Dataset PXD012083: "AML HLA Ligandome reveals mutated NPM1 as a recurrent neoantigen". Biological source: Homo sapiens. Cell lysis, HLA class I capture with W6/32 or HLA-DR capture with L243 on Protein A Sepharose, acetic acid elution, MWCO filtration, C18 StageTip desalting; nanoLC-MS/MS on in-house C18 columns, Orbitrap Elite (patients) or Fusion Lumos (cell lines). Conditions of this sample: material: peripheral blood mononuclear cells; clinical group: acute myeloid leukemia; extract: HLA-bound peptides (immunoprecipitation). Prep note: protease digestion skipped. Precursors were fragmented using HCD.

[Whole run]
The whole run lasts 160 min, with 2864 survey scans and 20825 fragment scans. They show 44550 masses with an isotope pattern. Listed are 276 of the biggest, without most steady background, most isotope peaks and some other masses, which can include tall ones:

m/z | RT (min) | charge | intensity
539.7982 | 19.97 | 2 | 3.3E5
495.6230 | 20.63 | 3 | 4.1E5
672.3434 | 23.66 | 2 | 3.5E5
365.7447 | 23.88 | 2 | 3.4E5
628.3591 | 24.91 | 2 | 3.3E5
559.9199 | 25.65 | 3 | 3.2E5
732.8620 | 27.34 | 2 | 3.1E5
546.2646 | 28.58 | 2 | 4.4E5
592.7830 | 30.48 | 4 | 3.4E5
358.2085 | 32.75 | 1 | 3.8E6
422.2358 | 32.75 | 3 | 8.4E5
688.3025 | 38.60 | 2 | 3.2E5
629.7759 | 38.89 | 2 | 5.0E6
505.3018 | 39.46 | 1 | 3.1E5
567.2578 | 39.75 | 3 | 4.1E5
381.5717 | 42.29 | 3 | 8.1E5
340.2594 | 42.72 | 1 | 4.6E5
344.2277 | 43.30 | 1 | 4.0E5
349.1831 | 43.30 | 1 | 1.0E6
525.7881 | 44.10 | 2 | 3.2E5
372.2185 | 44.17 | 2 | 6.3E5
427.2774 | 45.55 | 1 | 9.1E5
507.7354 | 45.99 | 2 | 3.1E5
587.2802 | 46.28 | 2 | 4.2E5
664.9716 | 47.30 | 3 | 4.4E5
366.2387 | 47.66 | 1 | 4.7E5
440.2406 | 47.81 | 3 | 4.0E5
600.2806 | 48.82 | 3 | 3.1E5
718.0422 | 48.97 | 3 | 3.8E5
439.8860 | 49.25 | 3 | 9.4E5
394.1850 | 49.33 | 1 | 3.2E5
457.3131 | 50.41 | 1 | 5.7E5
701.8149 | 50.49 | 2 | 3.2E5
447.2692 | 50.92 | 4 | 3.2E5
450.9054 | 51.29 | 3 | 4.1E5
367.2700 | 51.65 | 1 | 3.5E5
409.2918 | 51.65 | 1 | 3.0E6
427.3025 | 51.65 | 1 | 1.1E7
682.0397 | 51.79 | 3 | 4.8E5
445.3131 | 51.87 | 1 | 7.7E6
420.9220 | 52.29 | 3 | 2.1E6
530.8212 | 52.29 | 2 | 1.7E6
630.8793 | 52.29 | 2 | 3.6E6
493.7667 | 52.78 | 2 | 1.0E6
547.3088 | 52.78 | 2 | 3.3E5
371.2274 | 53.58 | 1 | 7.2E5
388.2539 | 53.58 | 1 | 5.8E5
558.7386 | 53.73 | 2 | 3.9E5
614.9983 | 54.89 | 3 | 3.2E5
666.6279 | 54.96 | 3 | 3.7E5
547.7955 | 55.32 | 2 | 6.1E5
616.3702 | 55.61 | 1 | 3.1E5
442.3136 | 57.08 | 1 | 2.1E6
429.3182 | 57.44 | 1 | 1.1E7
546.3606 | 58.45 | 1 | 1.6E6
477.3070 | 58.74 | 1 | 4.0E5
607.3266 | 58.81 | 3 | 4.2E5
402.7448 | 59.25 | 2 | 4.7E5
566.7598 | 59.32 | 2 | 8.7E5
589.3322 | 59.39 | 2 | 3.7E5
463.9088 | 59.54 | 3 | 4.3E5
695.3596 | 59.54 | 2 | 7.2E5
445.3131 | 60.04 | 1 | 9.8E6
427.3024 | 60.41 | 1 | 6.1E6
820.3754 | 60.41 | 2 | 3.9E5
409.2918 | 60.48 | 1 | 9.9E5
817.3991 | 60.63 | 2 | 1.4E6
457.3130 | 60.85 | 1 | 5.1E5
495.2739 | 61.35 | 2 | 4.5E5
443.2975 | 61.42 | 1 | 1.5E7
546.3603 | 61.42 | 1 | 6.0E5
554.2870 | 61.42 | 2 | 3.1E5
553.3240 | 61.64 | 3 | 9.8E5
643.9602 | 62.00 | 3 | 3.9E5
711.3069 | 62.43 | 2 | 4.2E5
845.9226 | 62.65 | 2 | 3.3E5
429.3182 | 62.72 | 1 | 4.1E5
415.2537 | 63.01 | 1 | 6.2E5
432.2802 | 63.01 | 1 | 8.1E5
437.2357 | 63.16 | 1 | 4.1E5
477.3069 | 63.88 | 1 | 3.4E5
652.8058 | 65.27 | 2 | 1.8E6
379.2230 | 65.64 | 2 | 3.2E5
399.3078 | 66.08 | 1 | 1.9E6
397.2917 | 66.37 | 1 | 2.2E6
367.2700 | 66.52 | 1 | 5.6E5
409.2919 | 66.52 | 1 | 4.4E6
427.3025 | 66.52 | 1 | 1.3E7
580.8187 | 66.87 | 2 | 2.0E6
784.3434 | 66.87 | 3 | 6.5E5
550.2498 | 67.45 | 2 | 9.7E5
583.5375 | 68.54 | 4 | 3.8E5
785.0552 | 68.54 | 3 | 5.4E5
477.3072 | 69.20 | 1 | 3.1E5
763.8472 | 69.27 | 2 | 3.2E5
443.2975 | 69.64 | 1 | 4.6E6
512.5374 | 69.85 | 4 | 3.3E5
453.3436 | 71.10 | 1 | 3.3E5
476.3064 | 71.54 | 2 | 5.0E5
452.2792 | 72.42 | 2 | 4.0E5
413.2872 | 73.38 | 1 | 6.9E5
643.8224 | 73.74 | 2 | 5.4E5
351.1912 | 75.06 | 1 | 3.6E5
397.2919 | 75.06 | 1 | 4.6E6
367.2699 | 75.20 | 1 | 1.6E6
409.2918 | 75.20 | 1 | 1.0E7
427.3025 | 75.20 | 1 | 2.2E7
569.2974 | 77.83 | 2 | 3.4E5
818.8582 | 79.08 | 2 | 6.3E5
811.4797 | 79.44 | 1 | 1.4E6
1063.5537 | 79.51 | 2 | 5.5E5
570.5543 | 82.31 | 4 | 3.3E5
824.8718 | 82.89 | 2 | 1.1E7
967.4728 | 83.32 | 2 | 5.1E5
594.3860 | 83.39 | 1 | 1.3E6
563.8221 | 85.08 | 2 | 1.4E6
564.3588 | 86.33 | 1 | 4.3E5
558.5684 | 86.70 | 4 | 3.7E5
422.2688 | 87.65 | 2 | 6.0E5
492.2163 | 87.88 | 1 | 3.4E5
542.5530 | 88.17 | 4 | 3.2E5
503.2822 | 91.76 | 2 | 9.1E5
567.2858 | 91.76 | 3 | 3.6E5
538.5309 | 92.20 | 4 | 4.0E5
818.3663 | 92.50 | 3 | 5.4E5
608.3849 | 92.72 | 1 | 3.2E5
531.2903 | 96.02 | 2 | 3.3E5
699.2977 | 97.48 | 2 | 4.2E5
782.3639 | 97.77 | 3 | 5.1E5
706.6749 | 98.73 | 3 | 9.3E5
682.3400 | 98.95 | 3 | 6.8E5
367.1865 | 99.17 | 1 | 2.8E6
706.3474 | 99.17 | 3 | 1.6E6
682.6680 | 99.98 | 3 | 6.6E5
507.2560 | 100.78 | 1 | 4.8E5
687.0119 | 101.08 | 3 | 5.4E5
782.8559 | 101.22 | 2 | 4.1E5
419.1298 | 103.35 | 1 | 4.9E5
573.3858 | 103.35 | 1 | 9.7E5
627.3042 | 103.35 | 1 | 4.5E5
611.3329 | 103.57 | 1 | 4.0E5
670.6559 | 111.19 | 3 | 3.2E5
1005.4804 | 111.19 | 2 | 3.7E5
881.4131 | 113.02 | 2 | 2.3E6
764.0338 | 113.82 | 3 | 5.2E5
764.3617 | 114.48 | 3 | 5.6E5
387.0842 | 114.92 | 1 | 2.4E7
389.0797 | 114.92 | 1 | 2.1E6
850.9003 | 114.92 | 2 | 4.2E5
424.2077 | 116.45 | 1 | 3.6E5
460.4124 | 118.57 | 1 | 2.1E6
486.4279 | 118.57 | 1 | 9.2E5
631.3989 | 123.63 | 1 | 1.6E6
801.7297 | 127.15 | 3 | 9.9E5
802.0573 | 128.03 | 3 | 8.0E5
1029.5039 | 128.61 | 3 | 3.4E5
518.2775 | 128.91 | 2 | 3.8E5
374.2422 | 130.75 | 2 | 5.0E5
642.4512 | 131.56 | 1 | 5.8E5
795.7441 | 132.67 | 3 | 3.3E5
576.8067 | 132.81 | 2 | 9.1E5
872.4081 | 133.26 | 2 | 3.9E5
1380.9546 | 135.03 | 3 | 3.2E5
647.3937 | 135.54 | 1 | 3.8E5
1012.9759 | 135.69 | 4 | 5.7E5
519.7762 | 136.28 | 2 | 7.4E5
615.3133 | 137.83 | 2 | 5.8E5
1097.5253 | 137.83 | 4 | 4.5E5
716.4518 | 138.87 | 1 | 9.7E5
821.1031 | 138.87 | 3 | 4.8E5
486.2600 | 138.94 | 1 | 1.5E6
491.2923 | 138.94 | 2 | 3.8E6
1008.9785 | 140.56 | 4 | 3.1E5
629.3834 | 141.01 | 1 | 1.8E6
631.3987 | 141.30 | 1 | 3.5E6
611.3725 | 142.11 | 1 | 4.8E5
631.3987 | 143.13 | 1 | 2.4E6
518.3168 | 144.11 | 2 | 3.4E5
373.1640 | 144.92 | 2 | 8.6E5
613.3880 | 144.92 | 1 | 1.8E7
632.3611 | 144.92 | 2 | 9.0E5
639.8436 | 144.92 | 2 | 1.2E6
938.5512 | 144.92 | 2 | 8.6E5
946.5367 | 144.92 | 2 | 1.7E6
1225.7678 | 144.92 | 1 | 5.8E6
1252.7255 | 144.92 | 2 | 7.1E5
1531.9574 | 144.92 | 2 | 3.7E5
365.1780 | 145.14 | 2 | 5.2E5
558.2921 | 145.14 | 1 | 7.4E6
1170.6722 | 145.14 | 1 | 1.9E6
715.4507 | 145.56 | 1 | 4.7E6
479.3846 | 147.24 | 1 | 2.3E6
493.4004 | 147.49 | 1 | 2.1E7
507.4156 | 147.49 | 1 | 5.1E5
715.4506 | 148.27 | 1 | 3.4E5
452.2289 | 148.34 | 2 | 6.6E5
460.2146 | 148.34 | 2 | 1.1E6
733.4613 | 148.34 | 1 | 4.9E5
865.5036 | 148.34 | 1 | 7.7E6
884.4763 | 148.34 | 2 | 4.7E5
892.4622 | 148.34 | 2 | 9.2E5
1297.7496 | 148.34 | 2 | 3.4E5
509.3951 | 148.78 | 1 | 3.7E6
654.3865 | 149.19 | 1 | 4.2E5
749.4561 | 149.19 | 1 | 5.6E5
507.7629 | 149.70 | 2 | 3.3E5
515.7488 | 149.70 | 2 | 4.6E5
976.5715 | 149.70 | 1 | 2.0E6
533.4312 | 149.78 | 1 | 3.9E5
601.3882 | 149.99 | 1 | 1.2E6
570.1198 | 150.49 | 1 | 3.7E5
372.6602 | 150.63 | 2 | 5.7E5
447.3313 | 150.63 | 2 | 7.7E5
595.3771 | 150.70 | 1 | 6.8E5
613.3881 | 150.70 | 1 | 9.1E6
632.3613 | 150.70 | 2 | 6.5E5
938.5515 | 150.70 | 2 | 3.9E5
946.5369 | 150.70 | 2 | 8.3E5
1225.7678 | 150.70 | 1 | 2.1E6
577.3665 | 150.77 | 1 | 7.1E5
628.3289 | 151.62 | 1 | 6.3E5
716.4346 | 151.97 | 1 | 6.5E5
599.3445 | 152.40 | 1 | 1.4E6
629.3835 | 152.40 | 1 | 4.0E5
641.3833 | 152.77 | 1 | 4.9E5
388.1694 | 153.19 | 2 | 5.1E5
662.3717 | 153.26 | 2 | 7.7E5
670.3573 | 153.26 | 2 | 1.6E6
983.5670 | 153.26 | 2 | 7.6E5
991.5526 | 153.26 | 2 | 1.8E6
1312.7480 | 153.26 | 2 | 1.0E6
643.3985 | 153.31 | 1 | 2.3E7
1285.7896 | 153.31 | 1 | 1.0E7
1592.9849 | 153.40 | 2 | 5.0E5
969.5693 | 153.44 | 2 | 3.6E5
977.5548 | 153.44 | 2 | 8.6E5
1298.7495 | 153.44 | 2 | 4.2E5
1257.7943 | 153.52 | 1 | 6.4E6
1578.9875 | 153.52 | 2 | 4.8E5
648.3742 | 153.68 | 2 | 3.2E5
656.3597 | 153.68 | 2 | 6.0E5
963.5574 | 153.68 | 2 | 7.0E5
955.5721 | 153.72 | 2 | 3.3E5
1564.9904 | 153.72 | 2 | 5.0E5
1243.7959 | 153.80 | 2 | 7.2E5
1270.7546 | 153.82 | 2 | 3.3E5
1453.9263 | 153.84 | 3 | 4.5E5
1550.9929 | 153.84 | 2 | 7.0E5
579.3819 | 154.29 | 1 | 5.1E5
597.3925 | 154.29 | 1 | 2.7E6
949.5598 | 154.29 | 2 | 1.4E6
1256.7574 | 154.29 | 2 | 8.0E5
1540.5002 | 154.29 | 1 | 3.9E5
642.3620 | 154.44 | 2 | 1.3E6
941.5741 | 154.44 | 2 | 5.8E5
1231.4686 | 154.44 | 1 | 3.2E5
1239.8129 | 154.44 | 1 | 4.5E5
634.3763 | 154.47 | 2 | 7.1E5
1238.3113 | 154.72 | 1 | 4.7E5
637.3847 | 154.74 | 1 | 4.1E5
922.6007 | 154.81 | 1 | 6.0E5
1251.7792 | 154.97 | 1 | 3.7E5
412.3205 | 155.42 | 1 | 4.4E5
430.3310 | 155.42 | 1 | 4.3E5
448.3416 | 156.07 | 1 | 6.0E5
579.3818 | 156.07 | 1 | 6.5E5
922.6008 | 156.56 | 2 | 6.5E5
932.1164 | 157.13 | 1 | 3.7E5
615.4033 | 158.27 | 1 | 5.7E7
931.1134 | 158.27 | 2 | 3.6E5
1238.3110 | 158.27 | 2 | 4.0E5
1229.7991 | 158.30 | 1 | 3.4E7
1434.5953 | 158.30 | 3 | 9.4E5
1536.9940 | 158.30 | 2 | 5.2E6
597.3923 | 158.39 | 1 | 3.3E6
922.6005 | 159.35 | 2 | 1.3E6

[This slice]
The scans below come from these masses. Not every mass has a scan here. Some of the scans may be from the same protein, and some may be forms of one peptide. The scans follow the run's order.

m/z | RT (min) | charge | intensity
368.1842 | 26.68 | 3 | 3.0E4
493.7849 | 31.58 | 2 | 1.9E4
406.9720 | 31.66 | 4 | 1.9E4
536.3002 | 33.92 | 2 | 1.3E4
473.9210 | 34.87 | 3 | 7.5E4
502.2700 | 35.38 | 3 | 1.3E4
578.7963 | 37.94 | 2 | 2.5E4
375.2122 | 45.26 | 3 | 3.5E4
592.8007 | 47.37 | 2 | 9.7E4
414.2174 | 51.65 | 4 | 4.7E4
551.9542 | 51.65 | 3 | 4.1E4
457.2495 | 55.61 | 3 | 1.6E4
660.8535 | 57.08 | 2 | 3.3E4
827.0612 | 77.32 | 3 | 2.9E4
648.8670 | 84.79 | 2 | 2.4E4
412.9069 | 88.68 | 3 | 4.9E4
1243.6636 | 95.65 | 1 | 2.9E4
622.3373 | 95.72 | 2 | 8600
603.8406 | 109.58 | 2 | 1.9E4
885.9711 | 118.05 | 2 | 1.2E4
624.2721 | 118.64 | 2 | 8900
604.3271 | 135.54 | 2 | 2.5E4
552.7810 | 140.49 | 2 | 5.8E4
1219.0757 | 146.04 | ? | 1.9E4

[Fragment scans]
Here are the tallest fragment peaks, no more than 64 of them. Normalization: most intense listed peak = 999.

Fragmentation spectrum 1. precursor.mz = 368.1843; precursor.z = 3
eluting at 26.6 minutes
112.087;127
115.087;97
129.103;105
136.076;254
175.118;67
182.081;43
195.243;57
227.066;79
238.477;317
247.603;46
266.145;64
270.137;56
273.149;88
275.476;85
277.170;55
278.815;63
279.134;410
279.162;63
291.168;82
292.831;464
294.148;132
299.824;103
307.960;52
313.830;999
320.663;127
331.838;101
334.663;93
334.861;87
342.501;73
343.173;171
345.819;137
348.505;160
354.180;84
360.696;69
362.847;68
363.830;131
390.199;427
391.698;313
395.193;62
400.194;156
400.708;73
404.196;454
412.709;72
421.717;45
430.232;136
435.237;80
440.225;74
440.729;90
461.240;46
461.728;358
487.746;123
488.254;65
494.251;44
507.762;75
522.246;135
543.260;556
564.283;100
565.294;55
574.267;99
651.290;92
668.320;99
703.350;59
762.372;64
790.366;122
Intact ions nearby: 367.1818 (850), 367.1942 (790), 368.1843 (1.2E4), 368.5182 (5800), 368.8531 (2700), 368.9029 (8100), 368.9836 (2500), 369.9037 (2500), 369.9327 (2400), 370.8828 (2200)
Candidates:
#1 (pyro)-QDRRERPY - 99%
Explained peaks: 182.08 (y1); 279.13 (y2); 435.24 (y3); 564.28 (y4); 360.70 (y5(2+)); 292.83 (y6(3+)); 227.07 (b2); 270.14 (b4(2+)); 668.32 (b5); 334.66 (b5(2+)); 412.71 (b6(2+)); 461.24 (b7(2+)); 703.35 (y5-NH3); 430.23 (y6-NH3(2+)); 487.75 (y7-NH3(2+)); 522.25 (b4-NH3); 651.29 (b5-NH3); 404.20 (b6-NH3(2+)); 112.09 (immonium R-NH3); 136.08 (immonium Y)

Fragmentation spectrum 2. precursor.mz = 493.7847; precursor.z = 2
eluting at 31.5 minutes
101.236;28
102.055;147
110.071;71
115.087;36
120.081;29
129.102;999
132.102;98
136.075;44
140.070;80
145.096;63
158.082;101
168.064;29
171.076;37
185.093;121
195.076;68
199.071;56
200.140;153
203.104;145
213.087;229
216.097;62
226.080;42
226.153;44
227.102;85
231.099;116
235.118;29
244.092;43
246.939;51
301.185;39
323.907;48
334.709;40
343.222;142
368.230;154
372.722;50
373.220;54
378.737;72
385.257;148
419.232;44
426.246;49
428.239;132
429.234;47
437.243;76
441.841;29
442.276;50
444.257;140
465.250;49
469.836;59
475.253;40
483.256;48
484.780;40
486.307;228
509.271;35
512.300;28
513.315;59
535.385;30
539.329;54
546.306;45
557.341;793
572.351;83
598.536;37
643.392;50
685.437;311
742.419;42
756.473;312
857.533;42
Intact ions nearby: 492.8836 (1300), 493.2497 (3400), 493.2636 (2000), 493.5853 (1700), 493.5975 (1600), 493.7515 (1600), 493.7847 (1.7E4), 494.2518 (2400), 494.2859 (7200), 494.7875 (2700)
Candidates:
#1 ETAKATPRL - 99%
Explained peaks: 132.10 (y1); 385.26 (y3); 486.31 (y4); 557.34 (y5); 685.44 (y6); 343.22 (y6(2+)); 756.47 (y7); 378.74 (y7(2+)); 857.53 (y8); 231.10 (b2); 428.24 (b8(2+)); 368.23 (y3-NH3); 539.33 (y5-H2O); 334.71 (y6-NH3(2+)); 213.09 (b2-H2O); 483.26 (b5-H2O); 419.23 (b8-H2O(2+)); 102.06 (a1); 203.10 (a2); 484.78 (prec-H2O(2+)); 200.14 (internal-AK); 301.19 (internal-TAK); 426.25 (internal-ATPR)

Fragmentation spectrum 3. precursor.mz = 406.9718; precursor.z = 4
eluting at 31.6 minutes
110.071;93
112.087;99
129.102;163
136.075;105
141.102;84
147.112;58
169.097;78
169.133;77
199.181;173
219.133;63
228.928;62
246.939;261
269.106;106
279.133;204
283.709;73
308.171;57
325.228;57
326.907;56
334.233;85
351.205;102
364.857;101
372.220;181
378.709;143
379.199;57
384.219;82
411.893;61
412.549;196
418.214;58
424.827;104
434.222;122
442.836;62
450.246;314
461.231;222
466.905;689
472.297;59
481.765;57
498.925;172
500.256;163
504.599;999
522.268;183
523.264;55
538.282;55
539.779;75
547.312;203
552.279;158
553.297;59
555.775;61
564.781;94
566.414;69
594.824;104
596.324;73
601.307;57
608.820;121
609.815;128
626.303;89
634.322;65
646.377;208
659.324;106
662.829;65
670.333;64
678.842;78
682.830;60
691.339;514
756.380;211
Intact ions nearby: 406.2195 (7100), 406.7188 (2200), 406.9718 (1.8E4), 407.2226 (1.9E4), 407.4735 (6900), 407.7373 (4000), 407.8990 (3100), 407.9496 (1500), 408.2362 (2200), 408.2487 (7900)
Candidates:
#1 IIGGRESRPHSRPY - 99%
Explained peaks: 279.13 (y2); 522.27 (y4); 659.32 (y5); 756.38 (y6); 500.26 (y8(2+)); 564.78 (y9(2+)); 466.91 (y12(3+)); 504.60 (y13(3+)); 555.78 (y9-H2O(2+)); 634.32 (y10-NH3(2+)); 662.83 (y11-NH3(2+)); 691.34 (y12-NH3(2+)); 199.18 (a2); 110.07 (immonium H); 112.09 (immonium R-NH3); 136.08 (immonium Y)

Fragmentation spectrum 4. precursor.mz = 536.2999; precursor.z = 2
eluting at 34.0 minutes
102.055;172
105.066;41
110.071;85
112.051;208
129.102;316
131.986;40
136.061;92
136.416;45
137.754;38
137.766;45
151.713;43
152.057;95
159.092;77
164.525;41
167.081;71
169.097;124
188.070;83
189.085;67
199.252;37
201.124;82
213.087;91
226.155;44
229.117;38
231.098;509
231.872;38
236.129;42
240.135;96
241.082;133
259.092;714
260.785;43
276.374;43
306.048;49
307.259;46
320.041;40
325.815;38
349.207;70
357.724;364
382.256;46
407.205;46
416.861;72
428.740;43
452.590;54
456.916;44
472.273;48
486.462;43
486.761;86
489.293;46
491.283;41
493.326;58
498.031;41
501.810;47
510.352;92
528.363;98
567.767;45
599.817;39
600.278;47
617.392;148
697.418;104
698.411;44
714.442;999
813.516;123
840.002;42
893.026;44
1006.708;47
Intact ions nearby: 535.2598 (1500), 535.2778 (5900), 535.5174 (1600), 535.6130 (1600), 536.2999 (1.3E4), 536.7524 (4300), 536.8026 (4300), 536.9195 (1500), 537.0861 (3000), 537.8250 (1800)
Candidates:
#1 EEVPKRKW - 90%
Explained peaks: 489.29 (y3); 617.39 (y4); 714.44 (y5); 357.72 (y5(2+)); 813.52 (y6); 259.09 (b2); 697.42 (y5-NH3); 349.21 (y5-NH3(2+)); 241.08 (b2-H2O); 102.06 (a1); 231.10 (a2); 201.12 (internal-EV-CO); 226.16 (internal-PK); 229.12 (internal-EV); 382.26 (internal-PKR); 510.35 (internal-PKRK); 159.09 (immonium W)

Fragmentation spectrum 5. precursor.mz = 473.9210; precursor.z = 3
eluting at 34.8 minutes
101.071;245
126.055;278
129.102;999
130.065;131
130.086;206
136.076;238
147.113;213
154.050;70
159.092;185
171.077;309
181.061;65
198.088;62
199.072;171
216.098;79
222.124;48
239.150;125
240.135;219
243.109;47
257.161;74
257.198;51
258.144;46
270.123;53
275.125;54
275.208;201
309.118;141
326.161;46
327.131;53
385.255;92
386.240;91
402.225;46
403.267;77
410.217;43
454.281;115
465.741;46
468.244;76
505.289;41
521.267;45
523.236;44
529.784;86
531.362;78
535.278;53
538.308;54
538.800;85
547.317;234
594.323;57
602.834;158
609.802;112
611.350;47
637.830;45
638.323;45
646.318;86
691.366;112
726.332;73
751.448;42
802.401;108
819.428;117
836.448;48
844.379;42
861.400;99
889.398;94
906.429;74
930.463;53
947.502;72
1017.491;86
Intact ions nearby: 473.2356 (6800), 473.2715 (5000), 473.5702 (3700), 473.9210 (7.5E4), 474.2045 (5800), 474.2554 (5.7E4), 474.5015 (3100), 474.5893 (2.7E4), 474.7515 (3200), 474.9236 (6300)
Candidates:
#1 (pyro)-QSQWRGYKQKK - 99%
Explained peaks: 147.11 (y1); 275.21 (y2); 403.27 (y3); 531.36 (y4); 751.45 (y6); 454.28 (y7(2+)); 547.32 (y8(2+)); 611.35 (y9(2+)); 199.07 (b2); 327.13 (b3); 726.33 (b6); 889.40 (b7); 1017.49 (b8); 129.10 (y1-H2O); 130.09 (y1-NH3); 257.20 (y2-H2O); 385.26 (y3-H2O); 386.24 (y3-NH3); 538.80 (y8-NH3(2+)); 602.83 (y9-NH3(2+)); 181.06 (b2-H2O); 309.12 (b3-H2O); 171.08 (a2); 861.40 (a7); 468.24 (prec-NH3(3+)); 198.09 (internal-SQ-H2O); 216.10 (internal-SQ); 257.16 (internal-KQ); 505.29 (internal-RGYK); 101.07 (immonium Q); 136.08 (immonium Y); 159.09 (immonium W)

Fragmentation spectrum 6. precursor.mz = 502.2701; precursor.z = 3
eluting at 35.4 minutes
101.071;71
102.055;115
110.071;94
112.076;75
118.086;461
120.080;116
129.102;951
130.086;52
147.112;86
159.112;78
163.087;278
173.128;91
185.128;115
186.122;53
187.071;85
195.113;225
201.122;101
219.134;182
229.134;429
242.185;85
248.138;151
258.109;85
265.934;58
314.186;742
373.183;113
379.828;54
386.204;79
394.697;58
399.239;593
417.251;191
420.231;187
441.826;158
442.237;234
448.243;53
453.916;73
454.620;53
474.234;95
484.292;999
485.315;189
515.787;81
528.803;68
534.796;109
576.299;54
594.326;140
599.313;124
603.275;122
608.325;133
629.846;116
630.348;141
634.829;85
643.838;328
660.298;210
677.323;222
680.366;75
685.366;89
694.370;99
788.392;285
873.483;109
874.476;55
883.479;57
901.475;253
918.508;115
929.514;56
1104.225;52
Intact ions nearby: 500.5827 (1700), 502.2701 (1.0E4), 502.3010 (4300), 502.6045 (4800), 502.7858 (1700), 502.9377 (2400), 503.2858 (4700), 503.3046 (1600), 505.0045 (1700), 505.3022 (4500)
Candidates:
#1 TDRETGKLKGEATV - 99%
Explained peaks: 118.09 (y1); 219.13 (y2); 373.18 (b3); 603.28 (b5); 660.30 (b6); 788.39 (b7); 394.70 (b7(2+)); 901.48 (b8); 608.33 (b11(2+)); 643.84 (b12(2+)); 694.37 (b13(2+)); 201.12 (y2-H2O); 442.24 (b8-H2O(2+)); 534.80 (b10-H2O(2+)); 599.31 (b11-H2O(2+)); 634.83 (b12-H2O(2+)); 685.37 (b13-H2O(2+)); 873.48 (a8); 258.11 (internal-GEA); 386.20 (internal-KGEA); 102.06 (immonium E)

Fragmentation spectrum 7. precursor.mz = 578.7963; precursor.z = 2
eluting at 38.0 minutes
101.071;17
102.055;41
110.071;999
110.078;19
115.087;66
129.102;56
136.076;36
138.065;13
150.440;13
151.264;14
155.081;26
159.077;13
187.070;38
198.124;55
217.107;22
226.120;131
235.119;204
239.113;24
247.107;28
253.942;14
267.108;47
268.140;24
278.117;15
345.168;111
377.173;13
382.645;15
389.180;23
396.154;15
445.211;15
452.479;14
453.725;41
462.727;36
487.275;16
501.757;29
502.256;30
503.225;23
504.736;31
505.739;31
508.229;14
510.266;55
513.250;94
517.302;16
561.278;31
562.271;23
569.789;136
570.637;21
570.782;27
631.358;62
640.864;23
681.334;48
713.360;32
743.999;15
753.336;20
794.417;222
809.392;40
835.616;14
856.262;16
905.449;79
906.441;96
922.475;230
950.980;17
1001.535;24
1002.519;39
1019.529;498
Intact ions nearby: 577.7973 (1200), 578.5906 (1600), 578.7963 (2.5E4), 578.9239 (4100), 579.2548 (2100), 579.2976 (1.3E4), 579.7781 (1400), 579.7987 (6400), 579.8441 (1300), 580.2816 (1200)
Candidates:
#1 HPQYNQRTI - 99%
Explained peaks: 631.36 (y5); 794.42 (y6); 922.48 (y7); 1019.53 (y8); 510.27 (y8(2+)); 235.12 (b2); 462.73 (b7(2+)); 513.25 (b8(2+)); 905.45 (y7-NH3); 501.76 (y8-NH3(2+)); 217.11 (b2-H2O); 345.17 (b3-H2O); 508.23 (b4-H2O); 906.44 (b7-H2O); 453.73 (b7-H2O(2+)); 504.74 (b8-NH3(2+)); 569.79 (prec-H2O(2+)); 198.12 (internal-PQ-CO); 226.12 (internal-PQ); 389.18 (internal-PQY); 503.23 (internal-PQYN); 562.27 (internal-YNQR); 101.07 (immonium Q); 110.07 (immonium H); 136.08 (immonium Y); 502.26 (y8-NH3(2+)+i)

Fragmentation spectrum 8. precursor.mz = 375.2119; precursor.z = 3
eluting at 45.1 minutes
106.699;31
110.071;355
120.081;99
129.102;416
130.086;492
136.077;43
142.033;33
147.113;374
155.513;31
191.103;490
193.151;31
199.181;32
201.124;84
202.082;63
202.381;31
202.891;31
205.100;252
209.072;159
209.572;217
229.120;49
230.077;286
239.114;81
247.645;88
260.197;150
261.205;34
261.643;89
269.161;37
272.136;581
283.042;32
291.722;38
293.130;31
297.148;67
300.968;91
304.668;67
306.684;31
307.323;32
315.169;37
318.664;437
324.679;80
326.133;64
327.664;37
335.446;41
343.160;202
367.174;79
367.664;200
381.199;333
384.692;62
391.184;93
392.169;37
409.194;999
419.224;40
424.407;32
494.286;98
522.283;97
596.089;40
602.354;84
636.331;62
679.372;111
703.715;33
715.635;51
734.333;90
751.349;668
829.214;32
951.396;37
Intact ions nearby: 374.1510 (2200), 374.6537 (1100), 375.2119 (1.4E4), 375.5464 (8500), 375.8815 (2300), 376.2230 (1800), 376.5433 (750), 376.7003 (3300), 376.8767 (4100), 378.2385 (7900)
Candidates:
#1 RDHINDIIK - 99%
Explained peaks: 147.11 (y1); 260.20 (y2); 602.35 (y5); 272.14 (b2); 409.19 (b3); 205.10 (b3(2+)); 522.28 (b4); 261.64 (b4(2+)); 318.66 (b5(2+)); 751.35 (b6); 129.10 (y1-H2O); 130.09 (y1-NH3); 391.18 (b3-H2O); 392.17 (b3-NH3); 367.17 (b6-H2O(2+)); 367.66 (b6-NH3(2+)); 381.20 (a3); 494.29 (a4); 201.12 (internal-DI-CO); 202.08 (internal-ND-CO); 229.12 (internal-DI); 230.08 (internal-ND); 343.16 (internal-IND); 110.07 (immonium H)

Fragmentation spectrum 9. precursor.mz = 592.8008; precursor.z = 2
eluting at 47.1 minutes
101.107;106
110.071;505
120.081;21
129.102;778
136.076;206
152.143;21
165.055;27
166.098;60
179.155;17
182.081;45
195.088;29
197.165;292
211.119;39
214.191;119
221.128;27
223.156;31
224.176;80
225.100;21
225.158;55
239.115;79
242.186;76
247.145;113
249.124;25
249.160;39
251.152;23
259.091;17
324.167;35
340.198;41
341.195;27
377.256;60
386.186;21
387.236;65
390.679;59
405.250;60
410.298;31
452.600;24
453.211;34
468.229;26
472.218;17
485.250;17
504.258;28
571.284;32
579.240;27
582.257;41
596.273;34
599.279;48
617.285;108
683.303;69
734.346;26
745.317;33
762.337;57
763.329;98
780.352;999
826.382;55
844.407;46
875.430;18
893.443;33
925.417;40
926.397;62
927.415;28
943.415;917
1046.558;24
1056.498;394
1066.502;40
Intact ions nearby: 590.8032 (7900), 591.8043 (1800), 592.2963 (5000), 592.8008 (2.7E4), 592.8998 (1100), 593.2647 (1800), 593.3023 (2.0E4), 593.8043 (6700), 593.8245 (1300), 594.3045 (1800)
Candidates:
#1 KIYPSREEY - 99%
Explained peaks: 182.08 (y1); 596.27 (y4); 683.30 (y5); 780.35 (y6); 390.68 (y6(2+)); 943.42 (y7); 472.22 (y7(2+)); 1056.50 (y8); 242.19 (b2); 405.25 (b3); 579.24 (y4-NH3); 762.34 (y6-H2O); 763.33 (y6-NH3); 925.42 (y7-H2O); 926.40 (y7-NH3); 224.18 (b2-H2O); 225.16 (b2-NH3); 387.24 (b3-H2O); 101.11 (a1); 214.19 (a2); 377.26 (a3); 259.09 (internal-EE); 341.20 (internal-PSR); 504.26 (internal-YPSR); 599.28 (internal-PSREE); 136.08 (immonium Y)

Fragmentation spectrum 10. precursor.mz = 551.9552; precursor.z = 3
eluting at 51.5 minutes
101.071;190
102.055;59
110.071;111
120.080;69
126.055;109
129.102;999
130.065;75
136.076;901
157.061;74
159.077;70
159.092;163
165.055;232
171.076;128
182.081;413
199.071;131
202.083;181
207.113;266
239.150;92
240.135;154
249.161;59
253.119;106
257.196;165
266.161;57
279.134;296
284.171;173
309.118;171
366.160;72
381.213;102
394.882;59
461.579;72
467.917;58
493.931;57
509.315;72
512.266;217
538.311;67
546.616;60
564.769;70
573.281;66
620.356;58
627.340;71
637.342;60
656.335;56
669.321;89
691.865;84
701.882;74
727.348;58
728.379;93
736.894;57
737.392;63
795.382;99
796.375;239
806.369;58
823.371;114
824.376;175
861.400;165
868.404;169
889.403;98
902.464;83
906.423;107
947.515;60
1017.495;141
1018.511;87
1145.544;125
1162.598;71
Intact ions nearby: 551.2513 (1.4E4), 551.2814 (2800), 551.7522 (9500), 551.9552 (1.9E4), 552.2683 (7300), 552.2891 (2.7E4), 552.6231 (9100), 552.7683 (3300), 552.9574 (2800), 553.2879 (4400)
Relative to scan 5, this peptide measures about 234.10 Da heavier. Recurring here: that scan's b2, b7 and b8. Shifted by that mass: that scan's y1 to 381.21 (y3 here), y2 to 509.32 (y4 here).
Candidates:
#1 (pyro)-QSQWRGYKQKKAY - 99%
Explained peaks: 182.08 (y1); 253.12 (y2); 381.21 (y3); 509.32 (y4); 199.07 (b2); 669.32 (b5); 889.40 (b7); 1017.50 (b8); 1145.54 (b9); 573.28 (b9(2+)); 736.89 (b12(2+)); 309.12 (b3-H2O); 564.77 (b9-NH3(2+)); 728.38 (b12-NH3(2+)); 171.08 (a2); 861.40 (a7); 101.07 (immonium Q); 136.08 (immonium Y); 159.09 (immonium W); 737.39 (b12(2+)+i)

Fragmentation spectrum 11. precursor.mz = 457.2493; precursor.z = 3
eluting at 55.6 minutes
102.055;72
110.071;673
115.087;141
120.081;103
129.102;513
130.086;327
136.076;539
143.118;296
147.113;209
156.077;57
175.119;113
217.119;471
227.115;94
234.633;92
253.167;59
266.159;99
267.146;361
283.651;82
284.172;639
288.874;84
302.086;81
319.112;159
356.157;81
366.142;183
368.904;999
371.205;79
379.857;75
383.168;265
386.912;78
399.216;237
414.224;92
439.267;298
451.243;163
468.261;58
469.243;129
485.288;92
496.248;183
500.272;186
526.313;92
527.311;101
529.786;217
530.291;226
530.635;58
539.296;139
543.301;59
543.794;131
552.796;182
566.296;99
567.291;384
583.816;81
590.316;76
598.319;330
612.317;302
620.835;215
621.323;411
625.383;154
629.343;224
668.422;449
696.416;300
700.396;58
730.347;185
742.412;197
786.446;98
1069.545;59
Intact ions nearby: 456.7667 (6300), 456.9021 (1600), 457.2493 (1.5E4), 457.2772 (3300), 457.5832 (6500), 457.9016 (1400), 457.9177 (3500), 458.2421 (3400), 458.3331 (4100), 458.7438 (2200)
Candidates:
#1 (pyro)-QDRLAYLRSHK - 99%
Explained peaks: 147.11 (y1); 284.17 (y2); 371.21 (y3); 527.31 (y4); 383.17 (b3); 496.25 (b4); 567.29 (b5); 730.35 (b6); 500.27 (b8(2+)); 543.79 (b9(2+)); 612.32 (b10(2+)); 129.10 (y1-H2O); 130.09 (y1-NH3); 267.15 (y2-NH3); 485.29 (y8-H2O(2+)); 366.14 (b3-NH3); 1069.55 (b9-NH3); 468.26 (a4); 539.30 (a5); 451.24 (prec-H2O(3+)); 110.07 (immonium H); 136.08 (immonium Y)

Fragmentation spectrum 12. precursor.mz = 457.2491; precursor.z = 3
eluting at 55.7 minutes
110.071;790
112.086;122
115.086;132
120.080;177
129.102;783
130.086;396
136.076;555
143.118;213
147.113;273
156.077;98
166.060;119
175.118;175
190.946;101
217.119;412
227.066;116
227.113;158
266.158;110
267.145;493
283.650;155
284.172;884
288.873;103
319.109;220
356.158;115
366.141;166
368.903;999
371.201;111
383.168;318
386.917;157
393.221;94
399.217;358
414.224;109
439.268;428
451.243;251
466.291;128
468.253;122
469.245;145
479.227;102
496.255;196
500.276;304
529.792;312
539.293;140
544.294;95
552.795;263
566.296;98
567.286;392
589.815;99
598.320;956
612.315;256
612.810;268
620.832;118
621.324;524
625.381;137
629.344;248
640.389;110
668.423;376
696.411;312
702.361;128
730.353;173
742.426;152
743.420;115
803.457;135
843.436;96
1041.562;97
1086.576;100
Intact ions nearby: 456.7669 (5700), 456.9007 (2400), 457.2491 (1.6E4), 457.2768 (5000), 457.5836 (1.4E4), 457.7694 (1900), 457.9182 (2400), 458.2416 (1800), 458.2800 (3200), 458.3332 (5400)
The same precursor as scan 11 and at about the same time. Shared peaks include scan 11's b4, b5, b6, b8(2+), b10(2+), y1, y2 and y3.
Candidates:
#1 (pyro)-QDRLAYLRSHK - 99%
Explained peaks: 147.11 (y1); 284.17 (y2); 371.20 (y3); 640.39 (y5); 803.46 (y6); 227.07 (b2); 383.17 (b3); 496.26 (b4); 567.29 (b5); 730.35 (b6); 843.44 (b7); 500.28 (b8(2+)); 1086.58 (b9); 612.32 (b10(2+)); 129.10 (y1-H2O); 130.09 (y1-NH3); 267.15 (y2-NH3); 393.22 (y6-H2O(2+)); 366.14 (b3-NH3); 479.23 (b4-NH3); 539.29 (a5); 702.36 (a6); 451.24 (prec-H2O(3+)); 110.07 (immonium H); 112.09 (immonium R-NH3); 136.08 (immonium Y)

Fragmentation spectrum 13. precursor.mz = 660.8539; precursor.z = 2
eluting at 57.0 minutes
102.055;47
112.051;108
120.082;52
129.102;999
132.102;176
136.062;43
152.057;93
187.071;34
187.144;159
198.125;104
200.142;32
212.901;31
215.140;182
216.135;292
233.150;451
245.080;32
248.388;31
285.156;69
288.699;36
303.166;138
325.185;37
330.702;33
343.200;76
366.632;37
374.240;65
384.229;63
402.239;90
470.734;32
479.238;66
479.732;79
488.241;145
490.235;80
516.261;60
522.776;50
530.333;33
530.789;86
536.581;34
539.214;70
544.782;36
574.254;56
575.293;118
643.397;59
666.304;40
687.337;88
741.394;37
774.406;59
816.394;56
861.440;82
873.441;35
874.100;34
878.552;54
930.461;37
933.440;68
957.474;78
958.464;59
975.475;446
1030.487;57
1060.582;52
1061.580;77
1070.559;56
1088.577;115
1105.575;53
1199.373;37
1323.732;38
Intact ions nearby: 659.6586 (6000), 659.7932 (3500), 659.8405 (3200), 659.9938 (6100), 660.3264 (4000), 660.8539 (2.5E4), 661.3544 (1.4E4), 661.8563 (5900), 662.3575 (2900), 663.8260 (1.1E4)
Candidates:
#1 SKSVKEDSNLTL - 99%
Explained peaks: 132.10 (y1); 233.15 (y2); 1105.58 (y10); 216.14 (b2); 303.17 (b3); 402.24 (b4); 530.33 (b5); 774.41 (b7); 861.44 (b8); 975.48 (b9); 488.24 (b9(2+)); 1088.58 (b10); 544.78 (b10(2+)); 215.14 (y2-H2O); 198.13 (b2-H2O); 285.16 (b3-H2O); 384.23 (b4-H2O); 957.47 (b9-H2O); 958.46 (b9-NH3); 479.24 (b9-H2O(2+)); 479.73 (b9-NH3(2+)); 1070.56 (b10-H2O); 374.24 (a4); 102.06 (immonium E)

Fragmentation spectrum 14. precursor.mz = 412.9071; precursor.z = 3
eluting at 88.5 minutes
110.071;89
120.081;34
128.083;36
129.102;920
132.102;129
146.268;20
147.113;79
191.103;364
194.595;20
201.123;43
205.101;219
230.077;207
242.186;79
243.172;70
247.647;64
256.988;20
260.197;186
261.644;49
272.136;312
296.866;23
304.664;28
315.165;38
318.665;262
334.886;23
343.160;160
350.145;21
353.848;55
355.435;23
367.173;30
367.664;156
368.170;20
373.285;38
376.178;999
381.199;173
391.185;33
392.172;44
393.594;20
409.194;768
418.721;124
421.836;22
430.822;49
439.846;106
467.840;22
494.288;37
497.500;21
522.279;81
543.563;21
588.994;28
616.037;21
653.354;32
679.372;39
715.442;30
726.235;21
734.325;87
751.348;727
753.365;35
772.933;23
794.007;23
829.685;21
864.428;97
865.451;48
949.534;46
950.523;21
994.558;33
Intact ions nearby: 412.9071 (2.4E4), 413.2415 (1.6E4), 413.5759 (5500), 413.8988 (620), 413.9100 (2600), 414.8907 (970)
Relative to scan 8, this peptide measures about 113.09 Da heavier. Shared peaks include scan 8's b2, b3, b3(2+), b4, b4(2+), b5(2+) and b6. Moved by the same mass: that scan's y1 to 260.20 (y2 here), y2 to 373.29 (y3 here), y5 to 715.44 (y6 here).
Candidates:
#1 RDHINDIIKI - 99%
Explained peaks: 132.10 (y1); 260.20 (y2); 373.29 (y3); 715.44 (y6); 272.14 (b2); 409.19 (b3); 205.10 (b3(2+)); 522.28 (b4); 261.64 (b4(2+)); 318.67 (b5(2+)); 751.35 (b6); 376.18 (b6(2+)); 864.43 (b7); 242.19 (y2-H2O); 243.17 (y2-NH3); 391.19 (b3-H2O); 392.17 (b3-NH3); 734.33 (b6-NH3); 367.17 (b6-H2O(2+)); 367.66 (b6-NH3(2+)); 381.20 (a3); 230.08 (internal-ND); 343.16 (internal-IND); 110.07 (immonium H)

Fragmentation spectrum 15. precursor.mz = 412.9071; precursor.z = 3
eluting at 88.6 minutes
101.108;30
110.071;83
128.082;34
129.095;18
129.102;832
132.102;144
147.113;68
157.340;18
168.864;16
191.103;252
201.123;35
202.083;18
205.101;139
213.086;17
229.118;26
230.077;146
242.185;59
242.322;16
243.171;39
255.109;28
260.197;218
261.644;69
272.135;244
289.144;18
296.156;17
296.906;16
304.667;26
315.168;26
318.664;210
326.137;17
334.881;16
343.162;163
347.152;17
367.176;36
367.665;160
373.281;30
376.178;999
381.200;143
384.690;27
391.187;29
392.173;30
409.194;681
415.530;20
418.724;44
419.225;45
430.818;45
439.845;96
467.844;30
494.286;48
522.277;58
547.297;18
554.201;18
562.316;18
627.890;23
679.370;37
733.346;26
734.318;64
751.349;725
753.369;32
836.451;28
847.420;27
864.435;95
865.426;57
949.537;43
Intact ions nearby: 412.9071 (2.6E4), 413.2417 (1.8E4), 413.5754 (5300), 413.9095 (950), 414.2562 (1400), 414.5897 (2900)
The same precursor as scan 14 and at about the same time. Recurring here: that scan's b4(2+), b5(2+), b6, b6(2+), b7, y1, y2 and y3.
Candidates:
#1 RDHINDIIKI - 99%
Explained peaks: 132.10 (y1); 260.20 (y2); 373.28 (y3); 272.14 (b2); 409.19 (b3); 205.10 (b3(2+)); 522.28 (b4); 261.64 (b4(2+)); 318.66 (b5(2+)); 751.35 (b6); 376.18 (b6(2+)); 864.44 (b7); 242.19 (y2-H2O); 243.17 (y2-NH3); 255.11 (b2-NH3); 391.19 (b3-H2O); 734.32 (b6-NH3); 367.18 (b6-H2O(2+)); 367.67 (b6-NH3(2+)); 381.20 (a3); 494.29 (a4); 201.12 (internal-DI-CO); 202.08 (internal-ND-CO); 229.12 (internal-DI); 230.08 (internal-ND); 343.16 (internal-IND); 101.11 (immonium K); 110.07 (immonium H)

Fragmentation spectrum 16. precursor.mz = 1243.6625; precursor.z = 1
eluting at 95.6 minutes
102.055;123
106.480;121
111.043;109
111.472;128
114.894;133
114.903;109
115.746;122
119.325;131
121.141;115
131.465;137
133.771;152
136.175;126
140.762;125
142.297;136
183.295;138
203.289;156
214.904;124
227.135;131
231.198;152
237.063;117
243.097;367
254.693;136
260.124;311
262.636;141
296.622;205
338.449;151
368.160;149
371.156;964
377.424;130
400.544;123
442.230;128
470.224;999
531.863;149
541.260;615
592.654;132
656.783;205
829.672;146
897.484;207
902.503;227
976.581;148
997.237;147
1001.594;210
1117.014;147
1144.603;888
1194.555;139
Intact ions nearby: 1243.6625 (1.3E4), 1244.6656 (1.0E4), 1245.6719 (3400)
Candidates:
#1 (ac)-AEQVALSRTQV - 99%
Explained peaks: 243.10 (b2); 371.16 (b3); 470.22 (b4); 541.26 (b5); 897.48 (b8); 442.23 (a4); 102.06 (immonium E)

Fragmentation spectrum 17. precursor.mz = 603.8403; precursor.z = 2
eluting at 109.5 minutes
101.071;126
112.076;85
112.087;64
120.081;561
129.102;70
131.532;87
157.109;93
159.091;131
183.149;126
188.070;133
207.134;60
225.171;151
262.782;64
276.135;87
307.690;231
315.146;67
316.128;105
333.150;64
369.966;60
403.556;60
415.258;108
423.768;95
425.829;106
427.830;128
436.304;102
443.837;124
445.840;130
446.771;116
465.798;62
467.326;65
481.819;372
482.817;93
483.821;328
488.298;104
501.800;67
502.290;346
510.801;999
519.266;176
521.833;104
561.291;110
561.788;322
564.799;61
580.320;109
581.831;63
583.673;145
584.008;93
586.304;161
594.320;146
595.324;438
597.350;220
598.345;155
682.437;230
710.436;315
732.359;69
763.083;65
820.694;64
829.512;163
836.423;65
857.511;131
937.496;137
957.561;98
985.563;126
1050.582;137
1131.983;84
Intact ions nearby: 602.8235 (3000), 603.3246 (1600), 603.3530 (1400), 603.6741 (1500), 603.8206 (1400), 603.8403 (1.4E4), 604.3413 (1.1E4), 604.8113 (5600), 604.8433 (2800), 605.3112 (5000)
Candidates:
#1 RITSRIFQW - 98%
Explained peaks: 937.50 (y7); 1050.58 (y8); 307.69 (b5(2+)); 501.80 (b8(2+)); 315.15 (y2-H2O); 316.13 (y2-NH3); 597.35 (b5-NH3); 710.44 (b6-NH3); 857.51 (b7-NH3); 985.56 (b8-NH3); 101.07 (immonium Q); 112.09 (immonium R-NH3); 120.08 (immonium F); 159.09 (immonium W)

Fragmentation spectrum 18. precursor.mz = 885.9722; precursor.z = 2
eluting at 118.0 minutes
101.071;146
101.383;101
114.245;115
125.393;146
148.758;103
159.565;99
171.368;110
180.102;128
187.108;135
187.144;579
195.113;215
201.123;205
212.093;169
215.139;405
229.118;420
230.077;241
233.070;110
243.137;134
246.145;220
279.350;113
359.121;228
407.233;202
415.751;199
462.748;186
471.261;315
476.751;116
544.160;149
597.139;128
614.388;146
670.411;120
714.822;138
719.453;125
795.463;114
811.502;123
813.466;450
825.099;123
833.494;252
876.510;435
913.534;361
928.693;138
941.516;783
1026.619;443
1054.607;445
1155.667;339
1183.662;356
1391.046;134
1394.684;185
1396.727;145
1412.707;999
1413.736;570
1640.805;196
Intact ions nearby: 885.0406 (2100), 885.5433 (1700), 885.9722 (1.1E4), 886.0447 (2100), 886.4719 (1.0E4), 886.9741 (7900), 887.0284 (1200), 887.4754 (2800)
Candidates:
#1 TLIRSNQQLENDLNL - 99%
Explained peaks: 246.15 (y2); 215.14 (b2); 813.47 (b7); 407.23 (b7(2+)); 941.52 (b8); 471.26 (b8(2+)); 1054.61 (b9); 1183.66 (b10); 1412.71 (b12); 229.12 (y2-NH3); 462.75 (b8-NH3(2+)); 1394.68 (b12-H2O); 187.14 (a2); 230.08 (internal-ND); 243.14 (internal-LE); 359.12 (internal-END); 101.07 (immonium Q)

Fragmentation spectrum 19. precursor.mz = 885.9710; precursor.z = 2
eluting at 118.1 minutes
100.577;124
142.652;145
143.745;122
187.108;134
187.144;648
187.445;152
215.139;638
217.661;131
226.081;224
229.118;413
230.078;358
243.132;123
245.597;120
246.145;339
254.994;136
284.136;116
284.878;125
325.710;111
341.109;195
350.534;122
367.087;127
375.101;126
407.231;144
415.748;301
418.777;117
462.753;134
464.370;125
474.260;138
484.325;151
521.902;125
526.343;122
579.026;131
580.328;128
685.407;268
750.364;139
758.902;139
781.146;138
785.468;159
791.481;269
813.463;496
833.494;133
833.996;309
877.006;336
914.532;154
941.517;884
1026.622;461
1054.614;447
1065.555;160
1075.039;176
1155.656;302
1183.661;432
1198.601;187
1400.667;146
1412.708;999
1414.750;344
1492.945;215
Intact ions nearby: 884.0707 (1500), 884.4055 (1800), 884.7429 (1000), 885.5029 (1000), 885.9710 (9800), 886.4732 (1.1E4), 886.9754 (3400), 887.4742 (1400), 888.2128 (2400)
Same precursor as scan 18 and at about the same time. Shared peaks include scan 18's b2, b7, b7(2+), b8, b9, b10, b12 and y2.
Candidates:
#1 TLIRSNQQLENDLNL - 99%
Explained peaks: 246.15 (y2); 474.26 (y4); 215.14 (b2); 484.33 (b4); 685.41 (b6); 813.46 (b7); 407.23 (b7(2+)); 941.52 (b8); 1054.61 (b9); 1183.66 (b10); 1412.71 (b12); 229.12 (y2-NH3); 462.75 (b8-NH3(2+)); 187.14 (a2); 785.47 (a7); 1155.66 (a10); 230.08 (internal-ND); 243.13 (internal-LE)

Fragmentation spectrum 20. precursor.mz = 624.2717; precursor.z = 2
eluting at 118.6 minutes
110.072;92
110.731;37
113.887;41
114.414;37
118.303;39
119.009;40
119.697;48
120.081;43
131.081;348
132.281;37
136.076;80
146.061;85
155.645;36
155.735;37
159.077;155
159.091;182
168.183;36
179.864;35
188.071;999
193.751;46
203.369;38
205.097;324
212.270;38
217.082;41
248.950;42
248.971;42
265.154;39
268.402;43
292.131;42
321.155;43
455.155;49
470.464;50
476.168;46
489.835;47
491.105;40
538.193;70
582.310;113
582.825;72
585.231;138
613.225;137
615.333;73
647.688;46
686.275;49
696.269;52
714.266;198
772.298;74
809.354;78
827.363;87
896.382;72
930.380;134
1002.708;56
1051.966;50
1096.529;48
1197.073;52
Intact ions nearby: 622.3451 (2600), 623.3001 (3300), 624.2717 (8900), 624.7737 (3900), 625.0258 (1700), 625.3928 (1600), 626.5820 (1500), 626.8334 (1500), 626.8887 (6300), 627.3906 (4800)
Candidates:
#1 SASDDHTICLW - 99%
Explained peaks: 205.10 (y1); 159.08 (b2); 476.17 (b5); 613.23 (b6); 714.27 (b7); 827.36 (b8); 930.38 (b9); 696.27 (b7-H2O); 809.35 (b8-H2O); 131.08 (a2); 585.23 (a6); 686.28 (a7); 455.16 (internal-SDDH); 110.07 (immonium H); 159.09 (immonium W)

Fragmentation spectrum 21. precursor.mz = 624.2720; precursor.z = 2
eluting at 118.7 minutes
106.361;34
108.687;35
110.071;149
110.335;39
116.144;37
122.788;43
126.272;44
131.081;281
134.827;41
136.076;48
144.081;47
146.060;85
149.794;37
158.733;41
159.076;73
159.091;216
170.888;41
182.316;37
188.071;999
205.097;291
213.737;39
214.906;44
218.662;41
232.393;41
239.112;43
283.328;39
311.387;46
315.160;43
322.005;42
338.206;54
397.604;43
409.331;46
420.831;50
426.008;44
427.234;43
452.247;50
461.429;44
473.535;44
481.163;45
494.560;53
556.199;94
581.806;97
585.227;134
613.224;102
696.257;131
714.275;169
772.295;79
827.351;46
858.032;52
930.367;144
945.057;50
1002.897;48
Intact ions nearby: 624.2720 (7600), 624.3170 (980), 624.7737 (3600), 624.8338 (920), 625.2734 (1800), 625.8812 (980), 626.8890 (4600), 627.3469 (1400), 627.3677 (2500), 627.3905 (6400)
Same precursor as scan 20 and at about the same time. The peaks in common include that scan's b2, b6, b7, b8, b9 and y1.
Candidates:
#1 SASDDHTICLW - 99%
Explained peaks: 205.10 (y1); 159.08 (b2); 613.22 (b6); 714.28 (b7); 827.35 (b8); 930.37 (b9); 696.26 (b7-H2O); 131.08 (a2); 585.23 (a6); 110.07 (immonium H); 159.09 (immonium W)

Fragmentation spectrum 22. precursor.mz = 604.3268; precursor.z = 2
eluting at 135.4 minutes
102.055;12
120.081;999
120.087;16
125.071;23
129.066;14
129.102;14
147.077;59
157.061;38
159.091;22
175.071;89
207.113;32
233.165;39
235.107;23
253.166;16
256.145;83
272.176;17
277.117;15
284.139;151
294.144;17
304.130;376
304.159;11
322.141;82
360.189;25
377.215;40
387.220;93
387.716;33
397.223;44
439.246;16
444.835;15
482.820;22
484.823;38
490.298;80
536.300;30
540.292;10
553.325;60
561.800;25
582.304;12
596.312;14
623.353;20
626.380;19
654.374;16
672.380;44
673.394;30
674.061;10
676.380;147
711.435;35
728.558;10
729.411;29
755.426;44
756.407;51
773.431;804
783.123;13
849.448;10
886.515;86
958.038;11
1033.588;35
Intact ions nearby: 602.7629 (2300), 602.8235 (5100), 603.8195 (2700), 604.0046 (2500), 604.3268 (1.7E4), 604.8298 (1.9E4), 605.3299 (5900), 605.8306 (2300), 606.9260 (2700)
Candidates:
#1 SSFLPWIRTT - 99%
Explained peaks: 377.22 (y3); 490.30 (y4); 676.38 (y5); 773.43 (y6); 387.22 (y6(2+)); 886.52 (y7); 1033.59 (y8); 175.07 (b2); 322.14 (b3); 102.06 (y1-H2O); 360.19 (y3-NH3); 755.43 (y6-H2O); 756.41 (y6-NH3); 157.06 (b2-H2O); 304.13 (b3-H2O); 147.08 (a2); 294.14 (a3); 207.11 (internal-SF-CO); 235.11 (internal-SF); 256.15 (internal-PW-CO); 284.14 (internal-PW); 397.22 (internal-LPW); 553.33 (internal-PWIR); 654.37 (internal-PWIRT); 120.08 (immonium F); 159.09 (immonium W)

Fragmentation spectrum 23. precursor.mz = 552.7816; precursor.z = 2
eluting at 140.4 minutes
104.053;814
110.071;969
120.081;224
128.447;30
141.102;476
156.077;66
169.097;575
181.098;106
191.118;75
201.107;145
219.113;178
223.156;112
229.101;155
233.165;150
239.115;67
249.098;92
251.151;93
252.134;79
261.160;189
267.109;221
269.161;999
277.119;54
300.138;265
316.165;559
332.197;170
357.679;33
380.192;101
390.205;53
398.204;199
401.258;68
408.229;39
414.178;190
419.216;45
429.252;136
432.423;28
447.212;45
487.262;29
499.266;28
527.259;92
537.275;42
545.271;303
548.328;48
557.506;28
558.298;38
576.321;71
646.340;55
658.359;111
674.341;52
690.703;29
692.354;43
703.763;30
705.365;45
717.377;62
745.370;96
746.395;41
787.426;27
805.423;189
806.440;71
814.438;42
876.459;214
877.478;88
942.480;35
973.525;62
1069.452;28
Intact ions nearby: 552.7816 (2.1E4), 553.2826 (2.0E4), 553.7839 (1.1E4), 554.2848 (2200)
Candidates:
#1 MPAFIFEHI - 99%
Explained peaks: 269.16 (y2); 398.20 (y3); 545.27 (y4); 658.36 (y5); 805.42 (y6); 876.46 (y7); 973.53 (y8); 487.26 (y8(2+)); 229.10 (b2); 300.14 (b3); 447.21 (b4); 251.15 (y2-H2O); 380.19 (y3-H2O); 527.26 (y4-H2O); 201.11 (a2); 141.10 (internal-PA-CO); 169.10 (internal-PA); 191.12 (internal-AF-CO); 219.11 (internal-AF); 233.17 (internal-FI-CO); 239.12 (internal-EH-CO); 249.10 (internal-EH-H2O); 261.16 (internal-FI); 267.11 (internal-EH); 277.12 (internal-FE); 316.17 (internal-PAF); 332.20 (internal-AFI); 390.21 (internal-IFE); 408.23 (internal-FIF); 414.18 (internal-FEH); 429.25 (internal-PAFI); 537.28 (internal-FIFE); 576.32 (internal-PAFIF); 705.37 (internal-PAFIFE); 104.05 (immonium M); 110.07 (immonium H); 120.08 (immonium F)

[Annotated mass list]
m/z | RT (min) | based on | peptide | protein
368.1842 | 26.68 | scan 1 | (pyro)-QDRRERPY | FUS
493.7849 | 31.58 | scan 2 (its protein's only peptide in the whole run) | ETAKATPRL | TCOF1 (rests on one peptide)
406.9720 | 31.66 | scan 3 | IIGGRESRPHSRPY | CTSG
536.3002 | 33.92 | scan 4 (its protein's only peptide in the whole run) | EEVPKRKW | GSE1 (rests on one peptide)
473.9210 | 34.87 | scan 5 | (pyro)-QSQWRGYKQKK | IQGAP1
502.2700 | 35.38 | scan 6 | TDRETGKLKGEATV | FUS
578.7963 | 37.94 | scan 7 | HPQYNQRTI | CTSG
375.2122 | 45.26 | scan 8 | RDHINDIIK | IQGAP1
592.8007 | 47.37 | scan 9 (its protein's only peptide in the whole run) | KIYPSREEY | RING1 (rests on one peptide)
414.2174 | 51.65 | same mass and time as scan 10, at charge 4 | (pyro)-QSQWRGYKQKKAY | IQGAP1
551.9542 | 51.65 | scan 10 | (pyro)-QSQWRGYKQKKAY | IQGAP1
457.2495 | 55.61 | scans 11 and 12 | (pyro)-QDRLAYLRSHK | IQGAP1
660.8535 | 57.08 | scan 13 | SKSVKEDSNLTL | IQGAP1
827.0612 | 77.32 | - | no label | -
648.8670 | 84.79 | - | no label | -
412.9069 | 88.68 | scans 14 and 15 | RDHINDIIKI | IQGAP1
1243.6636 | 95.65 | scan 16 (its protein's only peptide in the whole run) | (ac)-AEQVALSRTQV | G6PD (rests on one peptide)
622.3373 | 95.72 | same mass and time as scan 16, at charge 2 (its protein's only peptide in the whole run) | (ac)-AEQVALSRTQV | G6PD (rests on one peptide)
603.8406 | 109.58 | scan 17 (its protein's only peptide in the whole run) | RITSRIFQW | IL18RAP (rests on one peptide)
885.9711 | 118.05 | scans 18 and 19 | TLIRSNQQLENDLNL | IQGAP1
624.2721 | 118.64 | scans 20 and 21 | SASDDHTICLW | RBBP4
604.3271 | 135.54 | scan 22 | SSFLPWIRTT | CTSG
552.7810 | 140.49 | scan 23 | MPAFIFEHI | SDCBP
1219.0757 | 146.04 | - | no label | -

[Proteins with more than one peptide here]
- Scans 1 and 6: 2 peptides of RNA-binding protein FUS (FUS, P35637). These scans cover residues 326-339 and 519-526 of its 526 residues.
- Scans 3, 7 and 22: 3 peptides of Cathepsin G (CTSG, P08311). These scans cover residues 21-34, 97-105 and 232-241 of its 255 residues.
- Scans 5, 8, 10, 11, 12, 13, 14, 15, 18 and 19: 7 peptides of Ras GTPase-activating-like protein IQGAP1 (IQGAP1, P46940). These scans cover residues 783-806, 833-842, 898-912 and 1441-1452 of its 1657 residues.